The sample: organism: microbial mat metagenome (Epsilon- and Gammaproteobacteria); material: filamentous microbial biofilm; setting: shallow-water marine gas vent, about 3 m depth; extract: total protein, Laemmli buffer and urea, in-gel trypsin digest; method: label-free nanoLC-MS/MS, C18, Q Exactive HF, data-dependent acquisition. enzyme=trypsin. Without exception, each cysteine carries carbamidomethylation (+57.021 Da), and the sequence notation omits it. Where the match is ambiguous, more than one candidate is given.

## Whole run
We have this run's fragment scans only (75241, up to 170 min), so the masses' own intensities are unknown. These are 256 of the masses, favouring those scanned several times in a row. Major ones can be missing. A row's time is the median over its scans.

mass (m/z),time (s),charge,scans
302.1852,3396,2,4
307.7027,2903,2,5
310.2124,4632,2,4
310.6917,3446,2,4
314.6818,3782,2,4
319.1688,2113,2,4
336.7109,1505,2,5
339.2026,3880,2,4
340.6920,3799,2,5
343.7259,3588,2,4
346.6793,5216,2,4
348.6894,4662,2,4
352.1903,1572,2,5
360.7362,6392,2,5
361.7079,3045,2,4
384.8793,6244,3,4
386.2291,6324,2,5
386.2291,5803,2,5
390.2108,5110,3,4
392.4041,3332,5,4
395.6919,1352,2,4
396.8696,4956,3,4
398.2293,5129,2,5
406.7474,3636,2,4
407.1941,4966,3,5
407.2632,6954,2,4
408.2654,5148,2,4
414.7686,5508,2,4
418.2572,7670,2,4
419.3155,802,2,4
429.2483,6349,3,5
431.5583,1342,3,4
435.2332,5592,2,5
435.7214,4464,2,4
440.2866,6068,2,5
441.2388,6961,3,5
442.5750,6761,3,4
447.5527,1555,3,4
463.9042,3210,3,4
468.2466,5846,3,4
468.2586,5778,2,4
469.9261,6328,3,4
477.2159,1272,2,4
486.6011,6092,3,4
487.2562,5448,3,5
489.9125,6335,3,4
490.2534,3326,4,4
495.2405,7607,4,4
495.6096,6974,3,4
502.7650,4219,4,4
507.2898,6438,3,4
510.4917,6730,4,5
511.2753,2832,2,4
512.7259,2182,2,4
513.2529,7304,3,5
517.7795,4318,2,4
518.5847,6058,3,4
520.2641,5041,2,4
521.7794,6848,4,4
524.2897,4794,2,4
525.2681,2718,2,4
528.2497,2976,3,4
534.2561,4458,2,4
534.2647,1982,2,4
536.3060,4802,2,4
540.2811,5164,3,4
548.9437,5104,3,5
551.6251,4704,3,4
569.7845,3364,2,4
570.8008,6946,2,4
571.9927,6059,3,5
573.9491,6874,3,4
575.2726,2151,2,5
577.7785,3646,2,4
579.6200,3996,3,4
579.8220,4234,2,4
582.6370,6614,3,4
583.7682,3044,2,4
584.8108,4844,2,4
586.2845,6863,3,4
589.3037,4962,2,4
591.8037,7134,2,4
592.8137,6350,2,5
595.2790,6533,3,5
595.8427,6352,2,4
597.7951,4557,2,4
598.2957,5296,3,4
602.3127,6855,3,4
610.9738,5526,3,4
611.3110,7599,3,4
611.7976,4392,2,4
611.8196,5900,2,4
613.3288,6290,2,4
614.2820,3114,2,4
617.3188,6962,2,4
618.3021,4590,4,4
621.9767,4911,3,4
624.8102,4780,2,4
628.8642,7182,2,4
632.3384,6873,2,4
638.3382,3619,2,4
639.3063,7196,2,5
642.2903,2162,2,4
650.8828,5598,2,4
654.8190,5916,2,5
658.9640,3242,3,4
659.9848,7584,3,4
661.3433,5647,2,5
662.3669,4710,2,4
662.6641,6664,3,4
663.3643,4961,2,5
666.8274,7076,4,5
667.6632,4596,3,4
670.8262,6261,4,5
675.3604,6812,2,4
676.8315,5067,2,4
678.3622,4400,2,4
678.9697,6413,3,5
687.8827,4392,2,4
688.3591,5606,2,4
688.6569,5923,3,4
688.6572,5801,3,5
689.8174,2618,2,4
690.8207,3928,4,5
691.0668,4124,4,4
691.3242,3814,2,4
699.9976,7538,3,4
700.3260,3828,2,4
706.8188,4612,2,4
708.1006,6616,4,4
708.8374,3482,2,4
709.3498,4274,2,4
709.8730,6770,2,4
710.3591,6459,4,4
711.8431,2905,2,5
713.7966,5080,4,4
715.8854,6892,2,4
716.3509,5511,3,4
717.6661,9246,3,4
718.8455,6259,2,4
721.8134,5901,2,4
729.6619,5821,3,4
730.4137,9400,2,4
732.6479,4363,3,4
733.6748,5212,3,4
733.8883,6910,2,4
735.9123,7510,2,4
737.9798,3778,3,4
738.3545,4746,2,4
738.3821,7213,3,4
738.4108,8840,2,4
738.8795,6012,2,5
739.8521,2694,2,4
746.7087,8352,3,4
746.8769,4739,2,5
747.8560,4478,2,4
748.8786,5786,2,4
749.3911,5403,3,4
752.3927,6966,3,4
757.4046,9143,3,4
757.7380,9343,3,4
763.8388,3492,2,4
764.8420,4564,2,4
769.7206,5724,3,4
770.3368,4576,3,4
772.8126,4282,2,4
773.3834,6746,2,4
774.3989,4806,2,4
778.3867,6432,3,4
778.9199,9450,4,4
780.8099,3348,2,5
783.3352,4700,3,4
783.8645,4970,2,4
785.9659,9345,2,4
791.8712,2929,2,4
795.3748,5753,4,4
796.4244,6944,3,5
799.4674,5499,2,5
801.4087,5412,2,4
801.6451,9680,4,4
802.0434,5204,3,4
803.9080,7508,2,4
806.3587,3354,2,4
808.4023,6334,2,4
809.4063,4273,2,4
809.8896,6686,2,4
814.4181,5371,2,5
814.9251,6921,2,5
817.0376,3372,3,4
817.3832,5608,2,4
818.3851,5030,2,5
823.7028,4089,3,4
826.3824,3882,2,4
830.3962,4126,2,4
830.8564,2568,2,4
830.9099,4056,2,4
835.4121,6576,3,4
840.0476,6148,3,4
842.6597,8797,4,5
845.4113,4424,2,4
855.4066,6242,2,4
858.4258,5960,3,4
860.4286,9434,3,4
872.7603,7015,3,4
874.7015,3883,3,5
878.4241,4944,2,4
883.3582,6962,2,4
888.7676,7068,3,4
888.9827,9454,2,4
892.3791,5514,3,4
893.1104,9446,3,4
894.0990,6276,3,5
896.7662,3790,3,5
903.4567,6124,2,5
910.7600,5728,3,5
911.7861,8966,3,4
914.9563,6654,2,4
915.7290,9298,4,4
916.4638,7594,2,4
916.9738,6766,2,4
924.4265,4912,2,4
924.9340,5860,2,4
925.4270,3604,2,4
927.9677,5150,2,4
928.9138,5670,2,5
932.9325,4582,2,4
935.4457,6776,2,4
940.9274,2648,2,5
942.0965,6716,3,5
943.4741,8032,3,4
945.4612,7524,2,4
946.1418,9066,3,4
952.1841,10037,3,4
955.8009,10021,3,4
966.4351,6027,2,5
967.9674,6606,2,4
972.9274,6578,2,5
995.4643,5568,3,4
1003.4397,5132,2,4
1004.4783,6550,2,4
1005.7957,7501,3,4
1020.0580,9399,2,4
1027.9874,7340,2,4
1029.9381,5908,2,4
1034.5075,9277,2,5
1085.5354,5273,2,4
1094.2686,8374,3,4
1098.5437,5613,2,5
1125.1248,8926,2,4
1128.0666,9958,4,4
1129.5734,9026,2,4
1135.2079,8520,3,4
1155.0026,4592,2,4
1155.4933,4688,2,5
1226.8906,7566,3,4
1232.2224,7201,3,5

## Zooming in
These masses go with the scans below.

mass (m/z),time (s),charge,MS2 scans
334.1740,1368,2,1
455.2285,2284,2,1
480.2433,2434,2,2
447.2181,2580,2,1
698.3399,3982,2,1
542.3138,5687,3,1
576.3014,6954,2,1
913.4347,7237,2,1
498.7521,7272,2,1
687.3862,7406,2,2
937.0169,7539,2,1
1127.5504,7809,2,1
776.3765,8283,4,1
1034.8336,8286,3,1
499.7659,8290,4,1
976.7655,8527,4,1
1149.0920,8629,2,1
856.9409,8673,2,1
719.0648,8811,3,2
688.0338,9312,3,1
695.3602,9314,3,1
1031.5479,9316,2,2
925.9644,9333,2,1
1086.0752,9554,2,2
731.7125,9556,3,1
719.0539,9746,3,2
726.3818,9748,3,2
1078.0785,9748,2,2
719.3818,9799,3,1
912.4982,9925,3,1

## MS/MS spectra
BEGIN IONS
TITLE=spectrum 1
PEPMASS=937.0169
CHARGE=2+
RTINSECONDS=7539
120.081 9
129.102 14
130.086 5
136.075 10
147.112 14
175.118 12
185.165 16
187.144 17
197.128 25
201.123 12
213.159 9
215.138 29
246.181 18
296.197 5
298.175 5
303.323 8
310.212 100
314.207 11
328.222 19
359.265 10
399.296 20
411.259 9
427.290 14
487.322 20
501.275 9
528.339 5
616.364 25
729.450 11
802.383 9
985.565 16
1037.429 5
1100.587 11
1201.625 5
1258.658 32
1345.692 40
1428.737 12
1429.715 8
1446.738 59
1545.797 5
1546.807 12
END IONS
ID: LTLVTSGTEQQVEQIVK (99%)
Peak assignments: y1-H2O 129.102, y1-NH3 130.086, y1 147.112, int(LV-CO) 185.165, a2 187.144, b2-H2O 197.128, int(VT) 201.123, int(LV) 213.159, b2 215.138, y2 246.181, int(TLV-H2O) 296.197, b3-H2O 310.212, int(TLV) 314.207, b3 328.222, y3 359.265, a4 399.296, b4 427.290, y4 487.322, b5 528.339, y5 616.364, y9 1100.587, y11 1258.658, y12 1345.692, y13-H2O 1428.737, y13-NH3 1429.715, y13 1446.738, y14 1545.797

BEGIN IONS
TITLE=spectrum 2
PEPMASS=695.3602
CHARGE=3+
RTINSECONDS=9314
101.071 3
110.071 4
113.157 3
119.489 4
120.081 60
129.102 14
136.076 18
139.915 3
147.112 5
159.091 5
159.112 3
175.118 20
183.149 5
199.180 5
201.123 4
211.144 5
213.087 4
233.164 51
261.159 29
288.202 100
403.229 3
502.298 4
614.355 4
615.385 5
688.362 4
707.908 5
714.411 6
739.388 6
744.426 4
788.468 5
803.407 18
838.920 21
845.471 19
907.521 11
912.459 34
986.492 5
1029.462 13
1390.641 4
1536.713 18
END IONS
ID: LFFAETPSNPLTELVDIR and a sodium ion in place of a proton (+21.982 Da), position not fixed by the fragments (90%)
Peak assignments: imm F 120.081, y1 175.118, int(PL-CO) 183.149, int(PL) 211.144, a2 233.164, b2 261.159, y2 288.202, y3 403.229, y4 502.298, y5 615.385, y6 744.426, y14^2 803.407, y15^2 838.920, y7 845.471, y16^2 912.459, b9 1029.462

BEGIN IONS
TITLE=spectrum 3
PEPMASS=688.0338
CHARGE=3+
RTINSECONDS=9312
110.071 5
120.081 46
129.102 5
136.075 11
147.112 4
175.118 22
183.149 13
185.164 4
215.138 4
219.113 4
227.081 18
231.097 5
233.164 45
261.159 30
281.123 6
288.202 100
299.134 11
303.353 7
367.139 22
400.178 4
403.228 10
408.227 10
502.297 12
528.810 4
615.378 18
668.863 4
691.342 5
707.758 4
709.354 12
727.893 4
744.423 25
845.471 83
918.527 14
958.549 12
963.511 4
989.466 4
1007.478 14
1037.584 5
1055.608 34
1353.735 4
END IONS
Against scan 2, this peptide measures about 21.98 Da lighter. Recurring here: that scan's b2, y1, y2, y3, y4, y5, y6 and y7. Moved by the same mass: scan 2's b9 to 1007.478.
ID: LFFAETPSNPLTELVDIR (99%)
Peak assignments: imm F 120.081, y1 175.118, int(LT) 215.138, int(FA) 219.113, int(ET) 231.097, a2 233.164, b2 261.159, int(PSN-H2O) 281.123, y2 288.202, int(PSN) 299.134, int(TPSN) 400.178, y3 403.228, b3 408.227, y4 502.297, y5 615.378, y12-NH3^2 668.863, b6-H2O 691.342, b6 709.354, y13^2 727.893, y6 744.423, y7 845.471, y8 958.549, b9-H2O 989.466, b9 1007.478, y9 1055.608, y12 1353.735

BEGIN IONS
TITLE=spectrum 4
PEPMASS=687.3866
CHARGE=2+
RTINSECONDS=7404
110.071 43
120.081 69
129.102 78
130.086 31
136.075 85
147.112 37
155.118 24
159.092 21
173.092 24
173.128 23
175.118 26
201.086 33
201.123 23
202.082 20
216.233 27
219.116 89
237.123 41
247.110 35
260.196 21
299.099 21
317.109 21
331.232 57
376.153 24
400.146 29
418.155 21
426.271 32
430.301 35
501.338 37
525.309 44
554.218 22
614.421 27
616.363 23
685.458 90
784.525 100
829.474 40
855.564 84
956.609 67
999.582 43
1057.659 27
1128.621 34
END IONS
ID: GGSDTTAVALAVALK (99%)
Peak assignments: y1-H2O 129.102, y1-NH3 130.086, y1 147.112, int(TA) 173.092, b3 202.082, y2 260.196, b4-H2O 299.099, b4 317.109, y3 331.232, b5-H2O 400.146, b5 418.155, y4 430.301, y5 501.338, y6 614.421, y7 685.458, y8 784.525, y9 855.564, y10 956.609, y11 1057.659

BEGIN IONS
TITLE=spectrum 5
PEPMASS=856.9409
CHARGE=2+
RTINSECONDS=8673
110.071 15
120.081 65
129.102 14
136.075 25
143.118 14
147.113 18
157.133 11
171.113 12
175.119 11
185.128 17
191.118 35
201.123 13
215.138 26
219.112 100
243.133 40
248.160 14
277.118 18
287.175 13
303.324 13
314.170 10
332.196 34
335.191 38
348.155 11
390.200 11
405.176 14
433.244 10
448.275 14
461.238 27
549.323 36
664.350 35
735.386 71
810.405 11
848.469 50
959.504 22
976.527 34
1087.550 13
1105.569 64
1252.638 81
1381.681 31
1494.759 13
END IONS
ID: FALEFEQIADTLSTK (99%)
Peak assignments: imm F 120.081, y1-H2O 129.102, y1 147.113, int(AL-CO) 157.133, int(AL) 185.128, a2 191.118, int(LS) 201.123, int(TL) 215.138, b2 219.112, int(LE) 243.133, y2 248.160, int(EF) 277.118, int(ALE) 314.170, b3 332.196, y3 335.191, int(LEF) 390.200, int(FEQ) 405.176, a4 433.244, y4 448.275, b4 461.238, y5 549.323, y6 664.350, y7 735.386, y8 848.469, y9-NH3 959.504, y9 976.527, y10-H2O 1087.550, y10 1105.569, y11 1252.638, y12 1381.681, y13 1494.759

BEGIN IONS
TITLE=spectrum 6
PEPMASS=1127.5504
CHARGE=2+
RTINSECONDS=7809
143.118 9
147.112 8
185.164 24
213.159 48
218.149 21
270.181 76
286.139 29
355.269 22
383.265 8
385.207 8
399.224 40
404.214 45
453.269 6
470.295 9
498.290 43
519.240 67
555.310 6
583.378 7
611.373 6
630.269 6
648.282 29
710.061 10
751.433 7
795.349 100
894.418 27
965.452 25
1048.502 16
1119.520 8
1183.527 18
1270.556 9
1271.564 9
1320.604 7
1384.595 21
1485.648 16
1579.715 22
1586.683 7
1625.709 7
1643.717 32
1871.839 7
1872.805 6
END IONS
ID: VLGIDLGTTNSAMSVFEN[+0.9840]GEAK (99%)
Peak assignments: y1 147.112, a2 185.164, b2 213.159, y2 218.149, b3 270.181, int(GID) 286.139, a4 355.269, b4 383.265, int(LGID) 399.224, y4 404.214, a5 470.295, b5 498.290, y5 519.240, a6 583.378, b6 611.373, y6-H2O 630.269, y6 648.282, b8-H2O 751.433, y7 795.349, y8 894.418, y11 1183.527, y12 1270.556, y12 M+1 1271.564, y13 1384.595, y14 1485.648, y15 1586.683, y16-H2O 1625.709, y16 1643.717, y18 1871.839

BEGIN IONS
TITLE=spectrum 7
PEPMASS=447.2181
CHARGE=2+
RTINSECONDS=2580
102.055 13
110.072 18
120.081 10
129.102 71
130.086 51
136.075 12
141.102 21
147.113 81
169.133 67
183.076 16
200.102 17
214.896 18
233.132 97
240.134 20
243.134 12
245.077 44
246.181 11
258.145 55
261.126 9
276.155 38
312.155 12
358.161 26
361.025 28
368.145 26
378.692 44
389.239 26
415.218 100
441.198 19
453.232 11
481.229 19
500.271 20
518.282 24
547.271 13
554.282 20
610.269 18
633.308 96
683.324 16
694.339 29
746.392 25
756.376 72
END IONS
ID: M[+15.9949]LDEIEK (50%); or M[+15.9949]LDELEK (50%)
Mass alone cannot separate the I and L versions.
Peak assignments (first sequence): imm E 102.055, y1-H2O 129.102, y1-NH3 130.086, y1 147.113, a2 233.132, y2-H2O 258.145, b2 261.126, y2 276.155, b3-CH4SO 312.155, int(LDE) 358.161, y3 389.239, p-CH4SO^2 415.218, b4-CH4SO 441.198, y4-H2O 500.271, y4 518.282, b5-CH4SO 554.282, y5 633.308, b6-CH4SO 683.324, y6 746.392

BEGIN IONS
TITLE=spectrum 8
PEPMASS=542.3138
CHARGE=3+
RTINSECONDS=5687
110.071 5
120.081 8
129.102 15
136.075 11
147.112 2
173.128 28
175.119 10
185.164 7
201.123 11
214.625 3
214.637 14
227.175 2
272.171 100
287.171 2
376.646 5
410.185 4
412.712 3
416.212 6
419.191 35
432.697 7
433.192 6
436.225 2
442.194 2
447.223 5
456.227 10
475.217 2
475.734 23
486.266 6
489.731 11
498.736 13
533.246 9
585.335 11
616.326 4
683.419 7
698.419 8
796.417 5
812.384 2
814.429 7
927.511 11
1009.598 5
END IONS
ID: SITGKEPTIIVVDPR (90%)
Peak assignments: a2 173.128, y1 175.119, b2 201.123, int(II) 227.175, y2 272.171, int(TGK) 287.171, int(TGKE) 416.212, y4 486.266, y5 585.335, b6 616.326, y6 698.419, b8-H2O 796.417, b8 814.429, b9 927.511, y9 1009.598

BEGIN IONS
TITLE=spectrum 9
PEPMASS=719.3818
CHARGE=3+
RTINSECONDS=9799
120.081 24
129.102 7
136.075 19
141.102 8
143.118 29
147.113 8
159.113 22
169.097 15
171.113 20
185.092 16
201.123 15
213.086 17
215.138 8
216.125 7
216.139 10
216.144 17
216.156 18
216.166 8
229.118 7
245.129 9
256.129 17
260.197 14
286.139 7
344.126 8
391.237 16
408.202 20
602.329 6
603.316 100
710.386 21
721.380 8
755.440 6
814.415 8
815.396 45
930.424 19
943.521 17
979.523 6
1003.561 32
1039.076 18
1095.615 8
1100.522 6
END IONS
ID: IGLVNFLEGIGIDPDPN[+0.9840]MIK (90%)
Peak assignments: imm F 120.081, y1-H2O 129.102, a2 143.118, y1 147.113, b2 171.113, int(DP-CO) 185.092, int(ID-CO) 201.123, int(DP) 213.086, int(ID) 229.118, y2 260.197, int(GID) 286.139, int(PN[+0.9840]M) 344.126, y3 391.237, y7^2 408.202, y5 603.316, y7 815.396, y8 930.424, b9 943.521, b11-H2O 1095.615, y10 1100.522

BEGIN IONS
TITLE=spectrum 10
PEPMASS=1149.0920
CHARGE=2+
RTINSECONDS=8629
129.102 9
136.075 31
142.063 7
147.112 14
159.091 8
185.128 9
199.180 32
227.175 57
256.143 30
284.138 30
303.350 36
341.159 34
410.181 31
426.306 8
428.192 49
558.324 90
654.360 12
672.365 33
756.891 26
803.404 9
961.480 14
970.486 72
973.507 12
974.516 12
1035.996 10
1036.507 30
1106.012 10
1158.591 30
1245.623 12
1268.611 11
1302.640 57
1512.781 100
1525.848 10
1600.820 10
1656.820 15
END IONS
ID: ILMPWGSPIGSGQGLMNPSNLK (99%)
Peak assignments: y1-H2O 129.102, y1 147.112, imm W 159.091, a2 199.180, b2 227.175, int(PW-CO) 256.143, int(PW) 284.138, int(PWG) 341.159, int(PWGS) 428.192, y5 558.324, y6-H2O 654.360, y6 672.365, y15^2 756.891, y7 803.404, y19-H2O^2 961.480, y19^2 970.486, y9 973.507, y9 M+1 974.516, y20^2 1035.996, y11 1158.591, y12 1245.623, y13 1302.640, y15 1512.781, y17 1656.820

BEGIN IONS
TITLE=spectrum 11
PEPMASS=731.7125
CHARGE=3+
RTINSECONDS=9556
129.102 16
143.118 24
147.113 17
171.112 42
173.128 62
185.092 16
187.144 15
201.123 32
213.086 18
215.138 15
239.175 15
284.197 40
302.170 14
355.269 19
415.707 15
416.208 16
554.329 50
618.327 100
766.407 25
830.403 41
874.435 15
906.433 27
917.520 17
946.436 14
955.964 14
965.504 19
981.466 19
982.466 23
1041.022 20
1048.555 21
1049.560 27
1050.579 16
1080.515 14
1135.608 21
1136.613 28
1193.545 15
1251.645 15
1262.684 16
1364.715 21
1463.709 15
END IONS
ID: IGLVNFLEGIGIDPDPNM[+15.9949]IK and a sodium ion in place of a proton (+21.982 Da), position not fixed by the fragments (40%)
Peak assignments: y1-H2O 129.102, a2 143.118, y1 147.113, b2 171.112, b3 284.197, y7^2 415.707, y7^2 M+1 416.208, y5-CH4SO 554.329, y5 618.327, y7-CH4SO 766.407, y7 830.403, b9 965.504, b11 1135.608, b11 M+1 1136.613

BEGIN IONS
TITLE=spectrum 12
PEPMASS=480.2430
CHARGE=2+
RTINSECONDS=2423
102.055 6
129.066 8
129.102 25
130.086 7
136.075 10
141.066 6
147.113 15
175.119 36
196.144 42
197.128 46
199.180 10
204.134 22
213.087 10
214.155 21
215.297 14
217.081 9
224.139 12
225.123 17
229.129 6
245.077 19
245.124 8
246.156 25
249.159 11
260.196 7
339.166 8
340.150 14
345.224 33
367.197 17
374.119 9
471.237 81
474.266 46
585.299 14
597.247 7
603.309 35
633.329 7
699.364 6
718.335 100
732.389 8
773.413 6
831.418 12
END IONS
ID: QLDEEVAR (99%)
Peak assignments: imm E 102.055, y1 175.119, a2 214.155, int(DE-CO) 217.081, b2-H2O 224.139, b2-NH3 225.123, y2-NH3 229.129, int(DE) 245.077, y2 246.156, b3-H2O 339.166, b3-NH3 340.150, y3 345.224, int(DEE) 374.119, p-H2O^2 471.237, y4 474.266, y5-H2O 585.299, b5-H2O 597.247, y5 603.309, y6 718.335, y7 831.418

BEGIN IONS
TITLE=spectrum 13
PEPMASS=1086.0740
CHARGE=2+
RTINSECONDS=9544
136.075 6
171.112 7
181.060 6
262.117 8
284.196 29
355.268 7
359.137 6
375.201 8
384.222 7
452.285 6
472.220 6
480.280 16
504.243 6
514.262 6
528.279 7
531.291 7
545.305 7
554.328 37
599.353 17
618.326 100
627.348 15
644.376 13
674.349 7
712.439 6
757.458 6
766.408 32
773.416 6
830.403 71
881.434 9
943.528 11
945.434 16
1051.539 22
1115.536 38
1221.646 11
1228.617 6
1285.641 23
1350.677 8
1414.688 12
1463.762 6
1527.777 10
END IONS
Against scan 9, this peptide measures about 15.01 Da heavier. The peaks in common include that scan's b2 and b9. Shifted by that mass: scan 9's y5 to 618.326, y7 to 830.403, y8 to 945.434, y10 to 1115.536.
ID: IGLVNFLEGIGIDPDPNM[+15.9949]IK (99%)
Peak assignments: b2 171.112, int(NF) 262.117, b3 284.196, int(PNM[+15.9949]) 359.137, int(NFL) 375.201, int(GLVN) 384.222, int(PNM[+15.9949]I) 472.220, b5-NH3 480.280, y4-NH3 504.243, y5-CH4SO 554.328, y5 618.326, b6-NH3 627.348, b6 644.376, b7 757.458, y7-CH4SO 766.408, y7 830.403, y8-CH4SO 881.434, b9 943.528, y8 945.434, y10-CH4SO 1051.539, y10 1115.536, y12-CH4SO 1221.646, y11 1228.617, y12 1285.641, y13-CH4SO 1350.677, y13 1414.688, y14-CH4SO 1463.762, y14 1527.777

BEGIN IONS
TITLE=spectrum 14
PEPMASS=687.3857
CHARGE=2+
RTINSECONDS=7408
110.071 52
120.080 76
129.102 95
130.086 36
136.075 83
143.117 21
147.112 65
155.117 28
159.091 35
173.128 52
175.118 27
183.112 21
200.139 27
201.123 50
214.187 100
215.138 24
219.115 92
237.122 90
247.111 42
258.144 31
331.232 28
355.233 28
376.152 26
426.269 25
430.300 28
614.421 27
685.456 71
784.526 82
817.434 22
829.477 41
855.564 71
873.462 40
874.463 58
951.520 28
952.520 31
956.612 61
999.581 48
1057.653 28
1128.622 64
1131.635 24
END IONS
Same precursor as scan 4 and at about the same time. The peaks in common include scan 4's y3, y4, y6, y7, y8, y9, y10 and y11.
ID: GGSDTTAVALAVALK (99%)
Peak assignments: y1-H2O 129.102, y1-NH3 130.086, y1 147.112, y3 331.232, int(AVAL) 355.233, y4 430.300, y6 614.421, y7 685.456, y8 784.526, y9 855.564, y10 956.612, y11 1057.653

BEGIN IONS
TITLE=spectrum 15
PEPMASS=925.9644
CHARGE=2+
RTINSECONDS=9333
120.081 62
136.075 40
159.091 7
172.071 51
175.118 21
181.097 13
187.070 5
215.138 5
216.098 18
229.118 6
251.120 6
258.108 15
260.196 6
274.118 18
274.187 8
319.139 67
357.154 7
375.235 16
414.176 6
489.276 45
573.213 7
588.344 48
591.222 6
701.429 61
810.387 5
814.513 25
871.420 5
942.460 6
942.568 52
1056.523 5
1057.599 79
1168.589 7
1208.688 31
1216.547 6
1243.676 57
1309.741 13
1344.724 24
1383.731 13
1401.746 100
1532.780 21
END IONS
ID: GNFMGTWDQIIVNSLR (99%)
Peak assignments: imm F 120.081, imm W 159.091, b2 172.071, y1 175.118, b3 319.139, y3 375.235, y4 489.276, y5 588.344, b6-NH3 591.222, y6 701.429, y7 814.513, y8 942.568, y9 1057.599, y10 1243.676, y11 1344.724, y12-H2O 1383.731, y12 1401.746, y13 1532.780

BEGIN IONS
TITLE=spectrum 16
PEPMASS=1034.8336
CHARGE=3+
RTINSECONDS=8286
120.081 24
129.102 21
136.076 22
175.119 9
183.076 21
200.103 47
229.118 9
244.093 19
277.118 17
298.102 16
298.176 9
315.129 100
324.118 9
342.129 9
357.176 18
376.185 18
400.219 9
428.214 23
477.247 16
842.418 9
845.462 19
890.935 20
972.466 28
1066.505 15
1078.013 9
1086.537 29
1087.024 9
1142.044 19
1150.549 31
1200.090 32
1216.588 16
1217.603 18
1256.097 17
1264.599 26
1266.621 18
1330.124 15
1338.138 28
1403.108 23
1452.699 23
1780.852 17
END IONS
ID: AQDLFEVENLYSLENASLSHHLDQAMK (99%)
Peak assignments: imm F 120.081, y1-H2O 129.102, imm Y 136.076, b2-NH3 183.076, b2 200.103, int(DL) 229.118, int(QD) 244.093, int(FE) 277.118, b3-NH3 298.102, b3 315.129, int(QDL) 357.176, int(DLF) 376.185, a4 400.219, b4 428.214, y4 477.247, y7 842.418, y16^2 890.935, y17^2 972.466, y9 1066.505, y20-NH3^2 1142.044, y20^2 1150.549, y21^2 1200.090, b22^2 1256.097, y22^2 1264.599, y11 1266.621, y23^2 1338.138, y16 1780.852

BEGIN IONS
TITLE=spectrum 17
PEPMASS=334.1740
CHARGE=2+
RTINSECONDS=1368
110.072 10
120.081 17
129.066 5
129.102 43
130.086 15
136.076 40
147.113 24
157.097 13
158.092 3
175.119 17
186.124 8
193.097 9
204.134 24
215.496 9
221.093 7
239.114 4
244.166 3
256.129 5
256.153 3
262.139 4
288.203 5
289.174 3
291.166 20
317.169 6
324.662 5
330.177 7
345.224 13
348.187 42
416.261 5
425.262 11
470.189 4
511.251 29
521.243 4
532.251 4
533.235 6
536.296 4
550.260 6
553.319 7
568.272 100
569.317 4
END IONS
ID: VGYGSGK (95%)
Peak assignments: a2 129.102, y1-NH3 130.086, imm Y 136.076, y1 147.113, b2 157.097, y2-H2O 186.124, int(GY-CO) 193.097, y2 204.134, int(GY) 221.093, y5^2 256.129, y3 291.166, y4-H2O 330.177, y4 348.187, y5 511.251, y6-H2O 550.260, y6 568.272

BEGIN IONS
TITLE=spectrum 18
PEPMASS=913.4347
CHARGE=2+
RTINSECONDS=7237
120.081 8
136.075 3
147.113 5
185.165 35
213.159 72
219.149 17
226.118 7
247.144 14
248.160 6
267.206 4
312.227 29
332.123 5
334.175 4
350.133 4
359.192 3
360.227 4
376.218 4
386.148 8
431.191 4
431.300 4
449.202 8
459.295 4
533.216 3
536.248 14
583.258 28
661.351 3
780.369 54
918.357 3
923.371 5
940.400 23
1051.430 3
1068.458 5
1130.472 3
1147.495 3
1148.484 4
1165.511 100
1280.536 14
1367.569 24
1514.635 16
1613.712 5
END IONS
ID: LVVFSDPQCPFCQTK (99%)
Peak assignments: imm F 120.081, y1 147.113, a2 185.165, b2 213.159, int(VF-CO) 219.149, int(PQ) 226.118, int(VF) 247.144, y2 248.160, b3 312.227, int(FSD-H2O) 332.123, int(VFS) 334.175, int(FSD) 350.133, y3-NH3 359.192, y3 376.218, int(PQC) 386.148, a4 431.300, int(VFSD) 449.202, b4 459.295, int(QCPF) 533.216, y4 536.248, y9^2 583.258, b6 661.351, y6 780.369, y7-NH3 923.371, y7 940.400, y8-NH3 1051.430, y8 1068.458, y9-H2O 1147.495, y9-NH3 1148.484, y9 1165.511, y10 1280.536, y11 1367.569, y12 1514.635, y13 1613.712

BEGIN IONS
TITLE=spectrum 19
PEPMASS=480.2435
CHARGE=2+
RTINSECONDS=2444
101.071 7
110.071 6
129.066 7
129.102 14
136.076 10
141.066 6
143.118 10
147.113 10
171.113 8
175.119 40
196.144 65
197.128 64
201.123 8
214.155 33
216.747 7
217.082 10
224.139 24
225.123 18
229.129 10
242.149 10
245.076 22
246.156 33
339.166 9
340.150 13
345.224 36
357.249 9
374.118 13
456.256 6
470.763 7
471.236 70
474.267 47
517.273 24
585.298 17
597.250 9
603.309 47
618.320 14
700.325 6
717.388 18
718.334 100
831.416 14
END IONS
Same precursor as scan 12 and at about the same time. The peaks in common include that scan's y1, y2, y3, y4, y5, y6 and y7.
ID: QLDEEVAR (99%)
Peak assignments: a1 101.071, int(VA-CO) 143.118, int(VA) 171.113, y1 175.119, a2 214.155, int(DE-CO) 217.082, b2-H2O 224.139, b2-NH3 225.123, y2-NH3 229.129, b2 242.149, int(DE) 245.076, y2 246.156, b3-H2O 339.166, b3-NH3 340.150, y3 345.224, int(DEE) 374.118, y4-H2O 456.256, p-H2O^2 471.236, y4 474.267, y5-H2O 585.298, b5-H2O 597.250, y5 603.309, y6-H2O 700.325, y6 718.334, y7 831.416

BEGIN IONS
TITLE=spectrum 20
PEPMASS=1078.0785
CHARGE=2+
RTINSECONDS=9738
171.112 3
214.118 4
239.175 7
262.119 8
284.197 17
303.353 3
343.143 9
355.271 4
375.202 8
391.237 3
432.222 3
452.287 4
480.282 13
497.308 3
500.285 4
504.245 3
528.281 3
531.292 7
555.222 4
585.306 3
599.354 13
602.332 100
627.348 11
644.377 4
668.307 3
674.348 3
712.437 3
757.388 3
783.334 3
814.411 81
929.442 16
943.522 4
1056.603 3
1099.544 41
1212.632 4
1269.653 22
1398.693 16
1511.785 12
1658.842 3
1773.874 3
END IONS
Compared with scan 9, this peptide measures about 0.98 Da lighter. Recurring here: scan 9's b2, b9 and y3. Moved by the same mass: that scan's y5 to 602.332, y7 to 814.411, y8 to 929.442, y10 to 1099.544.
ID: IGLVNFLEGIGIDPDPNMIK (99%)
Peak assignments: b2 171.112, int(VN) 214.118, int(NF) 262.119, b3 284.197, int(PNM) 343.143, int(NFL) 375.202, y3 391.237, b5-NH3 480.282, b5 497.308, int(NFLE) 504.245, int(PDPNM) 555.222, y5-NH3 585.306, y5 602.332, b6-NH3 627.348, b6 644.377, int(PDPNMI) 668.307, y7 814.411, y8 929.442, b9 943.522, b10 1056.603, y10 1099.544, y11 1212.632, y12 1269.653, y13 1398.693, y14 1511.785, y15 1658.842

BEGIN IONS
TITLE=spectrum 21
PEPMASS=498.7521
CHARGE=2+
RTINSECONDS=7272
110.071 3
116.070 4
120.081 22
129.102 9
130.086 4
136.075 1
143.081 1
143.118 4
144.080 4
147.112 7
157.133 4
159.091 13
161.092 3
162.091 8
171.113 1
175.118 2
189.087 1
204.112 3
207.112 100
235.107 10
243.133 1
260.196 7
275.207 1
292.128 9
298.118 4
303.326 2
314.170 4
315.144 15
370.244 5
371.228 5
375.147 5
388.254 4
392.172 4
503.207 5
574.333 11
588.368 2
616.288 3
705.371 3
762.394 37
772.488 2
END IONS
ID: SFGMWQLK (99%)
Peak assignments: imm F 120.081, y1-H2O 129.102, y1-NH3 130.086, y1 147.112, imm W 159.091, a2 207.112, b2 235.107, y2 260.196, b3 292.128, int(WQ) 315.144, y3-H2O 370.244, y3-NH3 371.228, int(GMW) 375.147, y3 388.254, int(GMWQ) 503.207, y4 574.333, y5 705.371, y6 762.394

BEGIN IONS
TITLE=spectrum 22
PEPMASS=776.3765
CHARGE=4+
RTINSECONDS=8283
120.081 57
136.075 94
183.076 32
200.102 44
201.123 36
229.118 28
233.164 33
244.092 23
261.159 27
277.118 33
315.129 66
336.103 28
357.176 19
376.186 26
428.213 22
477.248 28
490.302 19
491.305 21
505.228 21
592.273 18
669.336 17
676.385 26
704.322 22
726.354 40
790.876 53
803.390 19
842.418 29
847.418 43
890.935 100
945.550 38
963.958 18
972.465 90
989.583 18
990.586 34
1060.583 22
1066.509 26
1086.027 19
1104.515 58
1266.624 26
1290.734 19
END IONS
The same neutral mass as scan 16, at another charge and at about the same time. Shared peaks include that scan's b3, b4, y4, y7, y9, y11, y16^2 and y17^2.
ID: AQDLFEVENLYSLENASLSHHLDQAMK (99%)
Peak assignments: imm F 120.081, imm Y 136.075, b2-NH3 183.076, b2 200.102, int(SL) 201.123, int(DL) 229.118, int(LF-CO) 233.164, int(QD) 244.092, int(LF) 261.159, int(FE) 277.118, b3 315.129, int(QDL) 357.176, int(DLF) 376.186, b4 428.213, y4 477.248, int(DLFE) 505.228, y5 592.273, y12^2 669.336, b6 704.322, y13^2 726.354, y14^2 790.876, b7 803.390, y7 842.418, y15^2 847.418, y16^2 890.935, y17-NH3^2 963.958, y17^2 972.465, y9 1066.509, y19^2 1086.027, y11 1266.624

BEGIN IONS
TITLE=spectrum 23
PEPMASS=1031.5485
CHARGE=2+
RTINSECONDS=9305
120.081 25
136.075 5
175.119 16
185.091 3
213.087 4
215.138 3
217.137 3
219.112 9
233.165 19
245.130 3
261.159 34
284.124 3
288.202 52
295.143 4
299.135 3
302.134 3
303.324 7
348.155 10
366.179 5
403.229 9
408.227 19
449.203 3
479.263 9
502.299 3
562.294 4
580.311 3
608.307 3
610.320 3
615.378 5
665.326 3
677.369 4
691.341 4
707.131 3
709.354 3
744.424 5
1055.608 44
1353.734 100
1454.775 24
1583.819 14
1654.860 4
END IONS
Same neutral mass as scan 3, at another charge and at about the same time. Shared peaks include scan 3's y1, y2, y3, y4, y5, y6, y9 and y12.
ID: LFFAETPSNPLTELVDIR (99%)
Peak assignments: imm F 120.081, y1 175.119, int(PS) 185.091, int(LT) 215.138, int(FA) 219.112, a2 233.165, b2 261.159, int(AET-H2O) 284.124, y2 288.202, int(FF) 295.143, int(PSN) 299.135, int(AET) 302.134, int(FAE) 348.155, int(FFA) 366.179, y3 403.229, b3 408.227, int(FAET) 449.203, b4 479.263, y4 502.299, a5 580.311, b5 608.307, int(PSNPLT) 610.320, y5 615.378, y12^2 677.369, b6-H2O 691.341, b6 709.354, y6 744.424, y9 1055.608, y12 1353.734, y13 1454.775, y14 1583.819, y15 1654.860

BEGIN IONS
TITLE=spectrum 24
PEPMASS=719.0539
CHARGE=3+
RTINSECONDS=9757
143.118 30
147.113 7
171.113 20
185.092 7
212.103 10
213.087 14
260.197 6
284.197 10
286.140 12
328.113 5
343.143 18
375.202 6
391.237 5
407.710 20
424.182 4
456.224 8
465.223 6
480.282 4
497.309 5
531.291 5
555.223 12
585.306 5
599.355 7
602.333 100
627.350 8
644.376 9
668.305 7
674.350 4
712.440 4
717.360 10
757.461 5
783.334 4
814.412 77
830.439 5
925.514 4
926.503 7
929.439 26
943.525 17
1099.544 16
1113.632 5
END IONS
Same neutral mass as scan 20, at another charge and at about the same time. Recurring here: scan 20's b5, b6, b9, y3, y5, y7, y8 and y10.
ID: IGLVNFLEGIGIDPDPNMIK (99%)
Peak assignments: a2 143.118, y1 147.113, b2 171.113, int(DP-CO) 185.092, int(PN) 212.103, int(DP) 213.087, y2 260.197, b3 284.197, int(GID) 286.140, int(DPD) 328.113, int(PNM) 343.143, int(NFL) 375.202, y3 391.237, y7^2 407.710, int(PDPN) 424.182, int(PNMI) 456.224, y8^2 465.223, b5-NH3 480.282, b5 497.309, int(PDPNM) 555.223, y5-NH3 585.306, y5 602.333, b6-NH3 627.350, b6 644.376, int(PDPNMI) 668.305, y6 717.360, b7 757.461, y7 814.412, b9-H2O 925.514, b9-NH3 926.503, y8 929.439, b9 943.525, y10 1099.544, b11 1113.632

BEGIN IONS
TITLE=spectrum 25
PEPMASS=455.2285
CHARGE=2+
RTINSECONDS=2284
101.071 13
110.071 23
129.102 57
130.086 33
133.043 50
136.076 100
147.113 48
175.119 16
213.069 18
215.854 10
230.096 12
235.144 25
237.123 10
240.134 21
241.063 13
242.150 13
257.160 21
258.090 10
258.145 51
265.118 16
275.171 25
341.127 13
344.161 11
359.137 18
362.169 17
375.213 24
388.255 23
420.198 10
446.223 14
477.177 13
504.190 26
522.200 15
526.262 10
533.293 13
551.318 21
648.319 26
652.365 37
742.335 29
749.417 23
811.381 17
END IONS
ID: CPTYIQK (99%)
Peak assignments: imm Q 101.071, y1-H2O 129.102, y1-NH3 130.086, a1 133.043, imm Y 136.076, y1 147.113, a2 230.096, int(TY-CO) 237.123, int(IQ) 242.150, y2-H2O 257.160, b2 258.090, y2-NH3 258.145, int(TY) 265.118, y2 275.171, b3-H2O 341.127, int(PTY-H2O) 344.161, b3 359.137, int(PTY) 362.169, y6^2 375.213, y3 388.255, p-H2O^2 446.223, b4-H2O 504.190, b4 522.200, y4 551.318, y5 652.365, y6 749.417

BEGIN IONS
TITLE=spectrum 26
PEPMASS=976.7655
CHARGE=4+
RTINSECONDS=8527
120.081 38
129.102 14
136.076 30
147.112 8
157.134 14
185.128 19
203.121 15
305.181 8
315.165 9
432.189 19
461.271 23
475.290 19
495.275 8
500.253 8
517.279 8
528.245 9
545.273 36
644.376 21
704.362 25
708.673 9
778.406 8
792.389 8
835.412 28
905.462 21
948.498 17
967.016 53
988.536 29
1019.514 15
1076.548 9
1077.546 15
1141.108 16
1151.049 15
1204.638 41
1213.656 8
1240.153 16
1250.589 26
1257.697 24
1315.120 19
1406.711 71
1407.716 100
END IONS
ID: STFDKNVIGGIGSFAGAYALPTGYKEPVILSATDGVGTK picked at isotope +2 (90%)
Peak assignments: imm F 120.081, y1-H2O 129.102, imm Y 136.076, y1 147.112, int(AL-CO) 157.134, int(AL) 185.128, y3 305.181, int(GIGS) 315.165, y5 461.271, b7 792.389, y9 835.412, b8 905.462, y10 948.498, y19^2 967.016, b10 1019.514, y24^2 1204.638, y25^2 1240.153, y13 1257.697

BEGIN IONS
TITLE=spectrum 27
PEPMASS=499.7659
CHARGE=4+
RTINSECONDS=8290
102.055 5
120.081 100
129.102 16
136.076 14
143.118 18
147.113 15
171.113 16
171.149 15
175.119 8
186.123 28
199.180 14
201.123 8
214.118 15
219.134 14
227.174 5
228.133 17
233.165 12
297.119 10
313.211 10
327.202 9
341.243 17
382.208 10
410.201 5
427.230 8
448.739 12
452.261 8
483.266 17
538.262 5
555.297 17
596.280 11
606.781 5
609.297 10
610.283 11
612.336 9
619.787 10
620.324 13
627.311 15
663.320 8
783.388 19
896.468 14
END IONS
ID: QQGLEAFLNVLYHHAQK (50%); or QQGLEAFLNVIYHHAQK (50%)
Mass alone cannot separate the I and L versions.
Peak assignments (first sequence): imm E 102.055, imm F 120.081, y1-H2O 129.102, imm Y 136.076, int(GL-CO) 143.118, y1 147.113, int(GL) 171.113, int(NV-CO) 186.123, int(NV) 214.118, int(LN) 228.133, b3-NH3 297.119, int(LNV) 327.202, b4-NH3 410.201, b4 427.230, y7^2 448.739, y4 483.266, b5-H2O 538.262, y9^2 555.297, b6-H2O 609.297, b6-NH3 610.283, y5 620.324, b6 627.311, y6 783.388, y7 896.468

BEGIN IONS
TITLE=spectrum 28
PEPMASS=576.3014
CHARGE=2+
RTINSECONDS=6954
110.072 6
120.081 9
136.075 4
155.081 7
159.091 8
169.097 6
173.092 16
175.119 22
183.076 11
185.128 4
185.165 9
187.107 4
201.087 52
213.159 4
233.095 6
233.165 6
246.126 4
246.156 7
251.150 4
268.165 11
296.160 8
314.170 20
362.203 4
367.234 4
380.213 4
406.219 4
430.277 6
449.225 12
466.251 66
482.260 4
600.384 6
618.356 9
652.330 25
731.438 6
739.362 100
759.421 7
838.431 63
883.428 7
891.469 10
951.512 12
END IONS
ID: EAIVSWPGHR (99%)
Peak assignments: imm H 110.072, int(PG) 155.081, imm W 159.091, int(VS-H2O) 169.097, a2 173.092, y1 175.119, b2-H2O 183.076, int(AI) 185.128, int(IV-CO) 185.165, int(VS) 187.107, b2 201.087, int(IV) 213.159, b3-H2O 296.160, b3 314.170, y4-NH3 449.225, y4 466.251, b5-H2O 482.260, y5 652.330, y6 739.362, y7 838.431, y8 951.512

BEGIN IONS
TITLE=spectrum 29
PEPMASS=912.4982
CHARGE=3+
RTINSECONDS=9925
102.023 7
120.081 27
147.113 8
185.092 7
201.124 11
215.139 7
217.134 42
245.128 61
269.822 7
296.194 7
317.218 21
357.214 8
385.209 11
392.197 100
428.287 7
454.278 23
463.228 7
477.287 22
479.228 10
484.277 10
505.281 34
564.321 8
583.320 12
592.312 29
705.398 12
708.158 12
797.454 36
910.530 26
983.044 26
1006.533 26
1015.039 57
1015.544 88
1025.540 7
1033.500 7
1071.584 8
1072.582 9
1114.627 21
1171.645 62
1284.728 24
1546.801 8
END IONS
ID: ISPFFIPSSLVNM[+15.9949]LGGFITIEHGIK picked at isotope +2 (95%)
Peak assignments: imm F 120.081, y1 147.113, int(SP) 185.092, b2 201.124, int(IT) 215.139, int(PF-CO) 217.134, int(PF) 245.128, y3 317.218, int(IPSS) 385.209, int(PFF) 392.197, y4 454.278, int(SPFF) 479.228, int(PSSLV) 484.277, int(PFFI) 505.281, a5 564.321, y5 583.320, b5 592.312, b6 705.398, y7 797.454, y8 910.530, y19-CH4SO^2 983.044, y19-NH3^2 1006.533, y19^2 1015.039, y19^2 M+1 1015.544, y20^2 1071.584, y10 1114.627, y11 1171.645, y12 1284.728

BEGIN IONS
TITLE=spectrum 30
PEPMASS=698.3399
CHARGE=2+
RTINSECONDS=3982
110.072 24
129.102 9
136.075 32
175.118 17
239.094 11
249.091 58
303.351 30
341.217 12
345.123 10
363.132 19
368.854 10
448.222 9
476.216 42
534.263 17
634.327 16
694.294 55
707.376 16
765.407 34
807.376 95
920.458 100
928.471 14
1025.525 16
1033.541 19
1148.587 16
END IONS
ID: M[+15.9949]TNIILCGGSGTR (99%)
Peak assignments: y1 175.118, b2 249.091, int(NII) 341.217, b3-H2O 345.123, b3 363.132, a4 448.222, b4 476.216, y6 534.263, y7 694.294, y8 807.376, y9 920.458, y10 1033.541

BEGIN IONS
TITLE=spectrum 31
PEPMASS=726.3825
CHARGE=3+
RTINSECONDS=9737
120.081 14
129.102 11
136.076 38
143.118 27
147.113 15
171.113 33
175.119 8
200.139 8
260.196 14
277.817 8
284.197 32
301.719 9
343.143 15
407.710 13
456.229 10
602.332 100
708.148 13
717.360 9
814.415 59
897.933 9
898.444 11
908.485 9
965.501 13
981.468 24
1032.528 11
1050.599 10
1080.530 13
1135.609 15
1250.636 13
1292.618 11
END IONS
Against scan 20, this peptide measures about 21.98 Da heavier. Shared peaks include scan 20's b2, b3, y5 and y7. Moved by the same mass: that scan's b9 to 965.501.
ID: IGLVNFLEGIGIDPDPNMIK + a sodium ion in place of a proton (+21.982 Da) (site open) (90%)
Peak assignments: imm F 120.081, y1-H2O 129.102, a2 143.118, y1 147.113, b2 171.113, y2 260.196, b3 284.197, int(PNM) 343.143, y7^2 407.710, int(PNMI) 456.229, y5 602.332, y6 717.360, y7 814.415, y16^2 897.933, b8 908.485, b9 965.501, y19^2 1032.528, b11 1135.609

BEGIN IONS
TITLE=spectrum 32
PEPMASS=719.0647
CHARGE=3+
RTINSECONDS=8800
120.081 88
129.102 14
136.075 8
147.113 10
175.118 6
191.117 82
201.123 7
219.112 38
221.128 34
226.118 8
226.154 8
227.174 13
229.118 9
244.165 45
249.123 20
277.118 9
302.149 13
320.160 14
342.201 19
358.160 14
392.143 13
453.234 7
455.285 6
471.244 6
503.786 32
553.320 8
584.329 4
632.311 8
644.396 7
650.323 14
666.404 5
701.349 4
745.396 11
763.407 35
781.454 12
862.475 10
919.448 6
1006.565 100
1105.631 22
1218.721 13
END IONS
ID: AFTFEDLLLVPQHSTVLPK (99%)
Peak assignments: imm F 120.081, y1-H2O 129.102, y1 147.113, a2 191.117, int(TV) 201.123, b2 219.112, int(FT-CO) 221.128, int(PQ) 226.118, y2-H2O 226.154, int(LL) 227.174, int(DL) 229.118, y2 244.165, int(FT) 249.123, int(FE) 277.118, b3-H2O 302.149, b3 320.160, int(DLL) 342.201, int(EDL) 358.160, int(FED) 392.143, int(DLLL) 455.285, int(EDLL) 471.244, y9^2 503.786, y10^2 553.320, y6 644.396, int(PQHSTV) 650.323, y12^2 666.404, y7 781.454, b8-H2O 919.448, y9 1006.565, y10 1105.631, y11 1218.721

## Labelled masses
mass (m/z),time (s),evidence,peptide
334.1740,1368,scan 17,VGYGSGK
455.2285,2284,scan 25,CPTYIQK
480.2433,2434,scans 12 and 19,QLDEEVAR
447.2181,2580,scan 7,M[+15.9949]LDEIEK (I or L uncertain)
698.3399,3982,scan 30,M[+15.9949]TNIILCGGSGTR
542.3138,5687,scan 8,SITGKEPTIIVVDPR
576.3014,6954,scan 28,EAIVSWPGHR
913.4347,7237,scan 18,LVVFSDPQCPFCQTK
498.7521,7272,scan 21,SFGMWQLK
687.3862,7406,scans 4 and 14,GGSDTTAVALAVALK
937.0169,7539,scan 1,LTLVTSGTEQQVEQIVK
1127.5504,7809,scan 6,VLGIDLGTTNSAMSVFEN[+0.9840]GEAK
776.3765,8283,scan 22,AQDLFEVENLYSLENASLSHHLDQAMK
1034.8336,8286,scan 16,AQDLFEVENLYSLENASLSHHLDQAMK
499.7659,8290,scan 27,QQGLEAFLNVLYHHAQK (I or L uncertain)
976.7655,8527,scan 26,STFDKNVIGGIGSFAGAYALPTGYKEPVILSATDGVGTK picked at isotope +2
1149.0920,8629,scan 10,ILMPWGSPIGSGQGLMNPSNLK
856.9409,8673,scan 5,FALEFEQIADTLSTK
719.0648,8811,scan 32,AFTFEDLLLVPQHSTVLPK
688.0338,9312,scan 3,LFFAETPSNPLTELVDIR
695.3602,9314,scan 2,LFFAETPSNPLTELVDIR + a sodium ion in place of a proton (+21.982 Da) (site open)
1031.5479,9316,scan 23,LFFAETPSNPLTELVDIR
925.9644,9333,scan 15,GNFMGTWDQIIVNSLR
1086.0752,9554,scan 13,IGLVNFLEGIGIDPDPNM[+15.9949]IK
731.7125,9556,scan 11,"IGLVNFLEGIGIDPDPNM[+15.9949]IK and a sodium ion in place of a proton (+21.982 Da), position not fixed by the fragments (only a guess)"
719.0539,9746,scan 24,IGLVNFLEGIGIDPDPNMIK
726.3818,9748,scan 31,IGLVNFLEGIGIDPDPNMIK + a sodium ion in place of a proton (+21.982 Da) (site open)
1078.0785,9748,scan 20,IGLVNFLEGIGIDPDPNMIK
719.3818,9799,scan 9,IGLVNFLEGIGIDPDPN[+0.9840]MIK
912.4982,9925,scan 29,ISPFFIPSSLVNM[+15.9949]LGGFITIEHGIK picked at isotope +2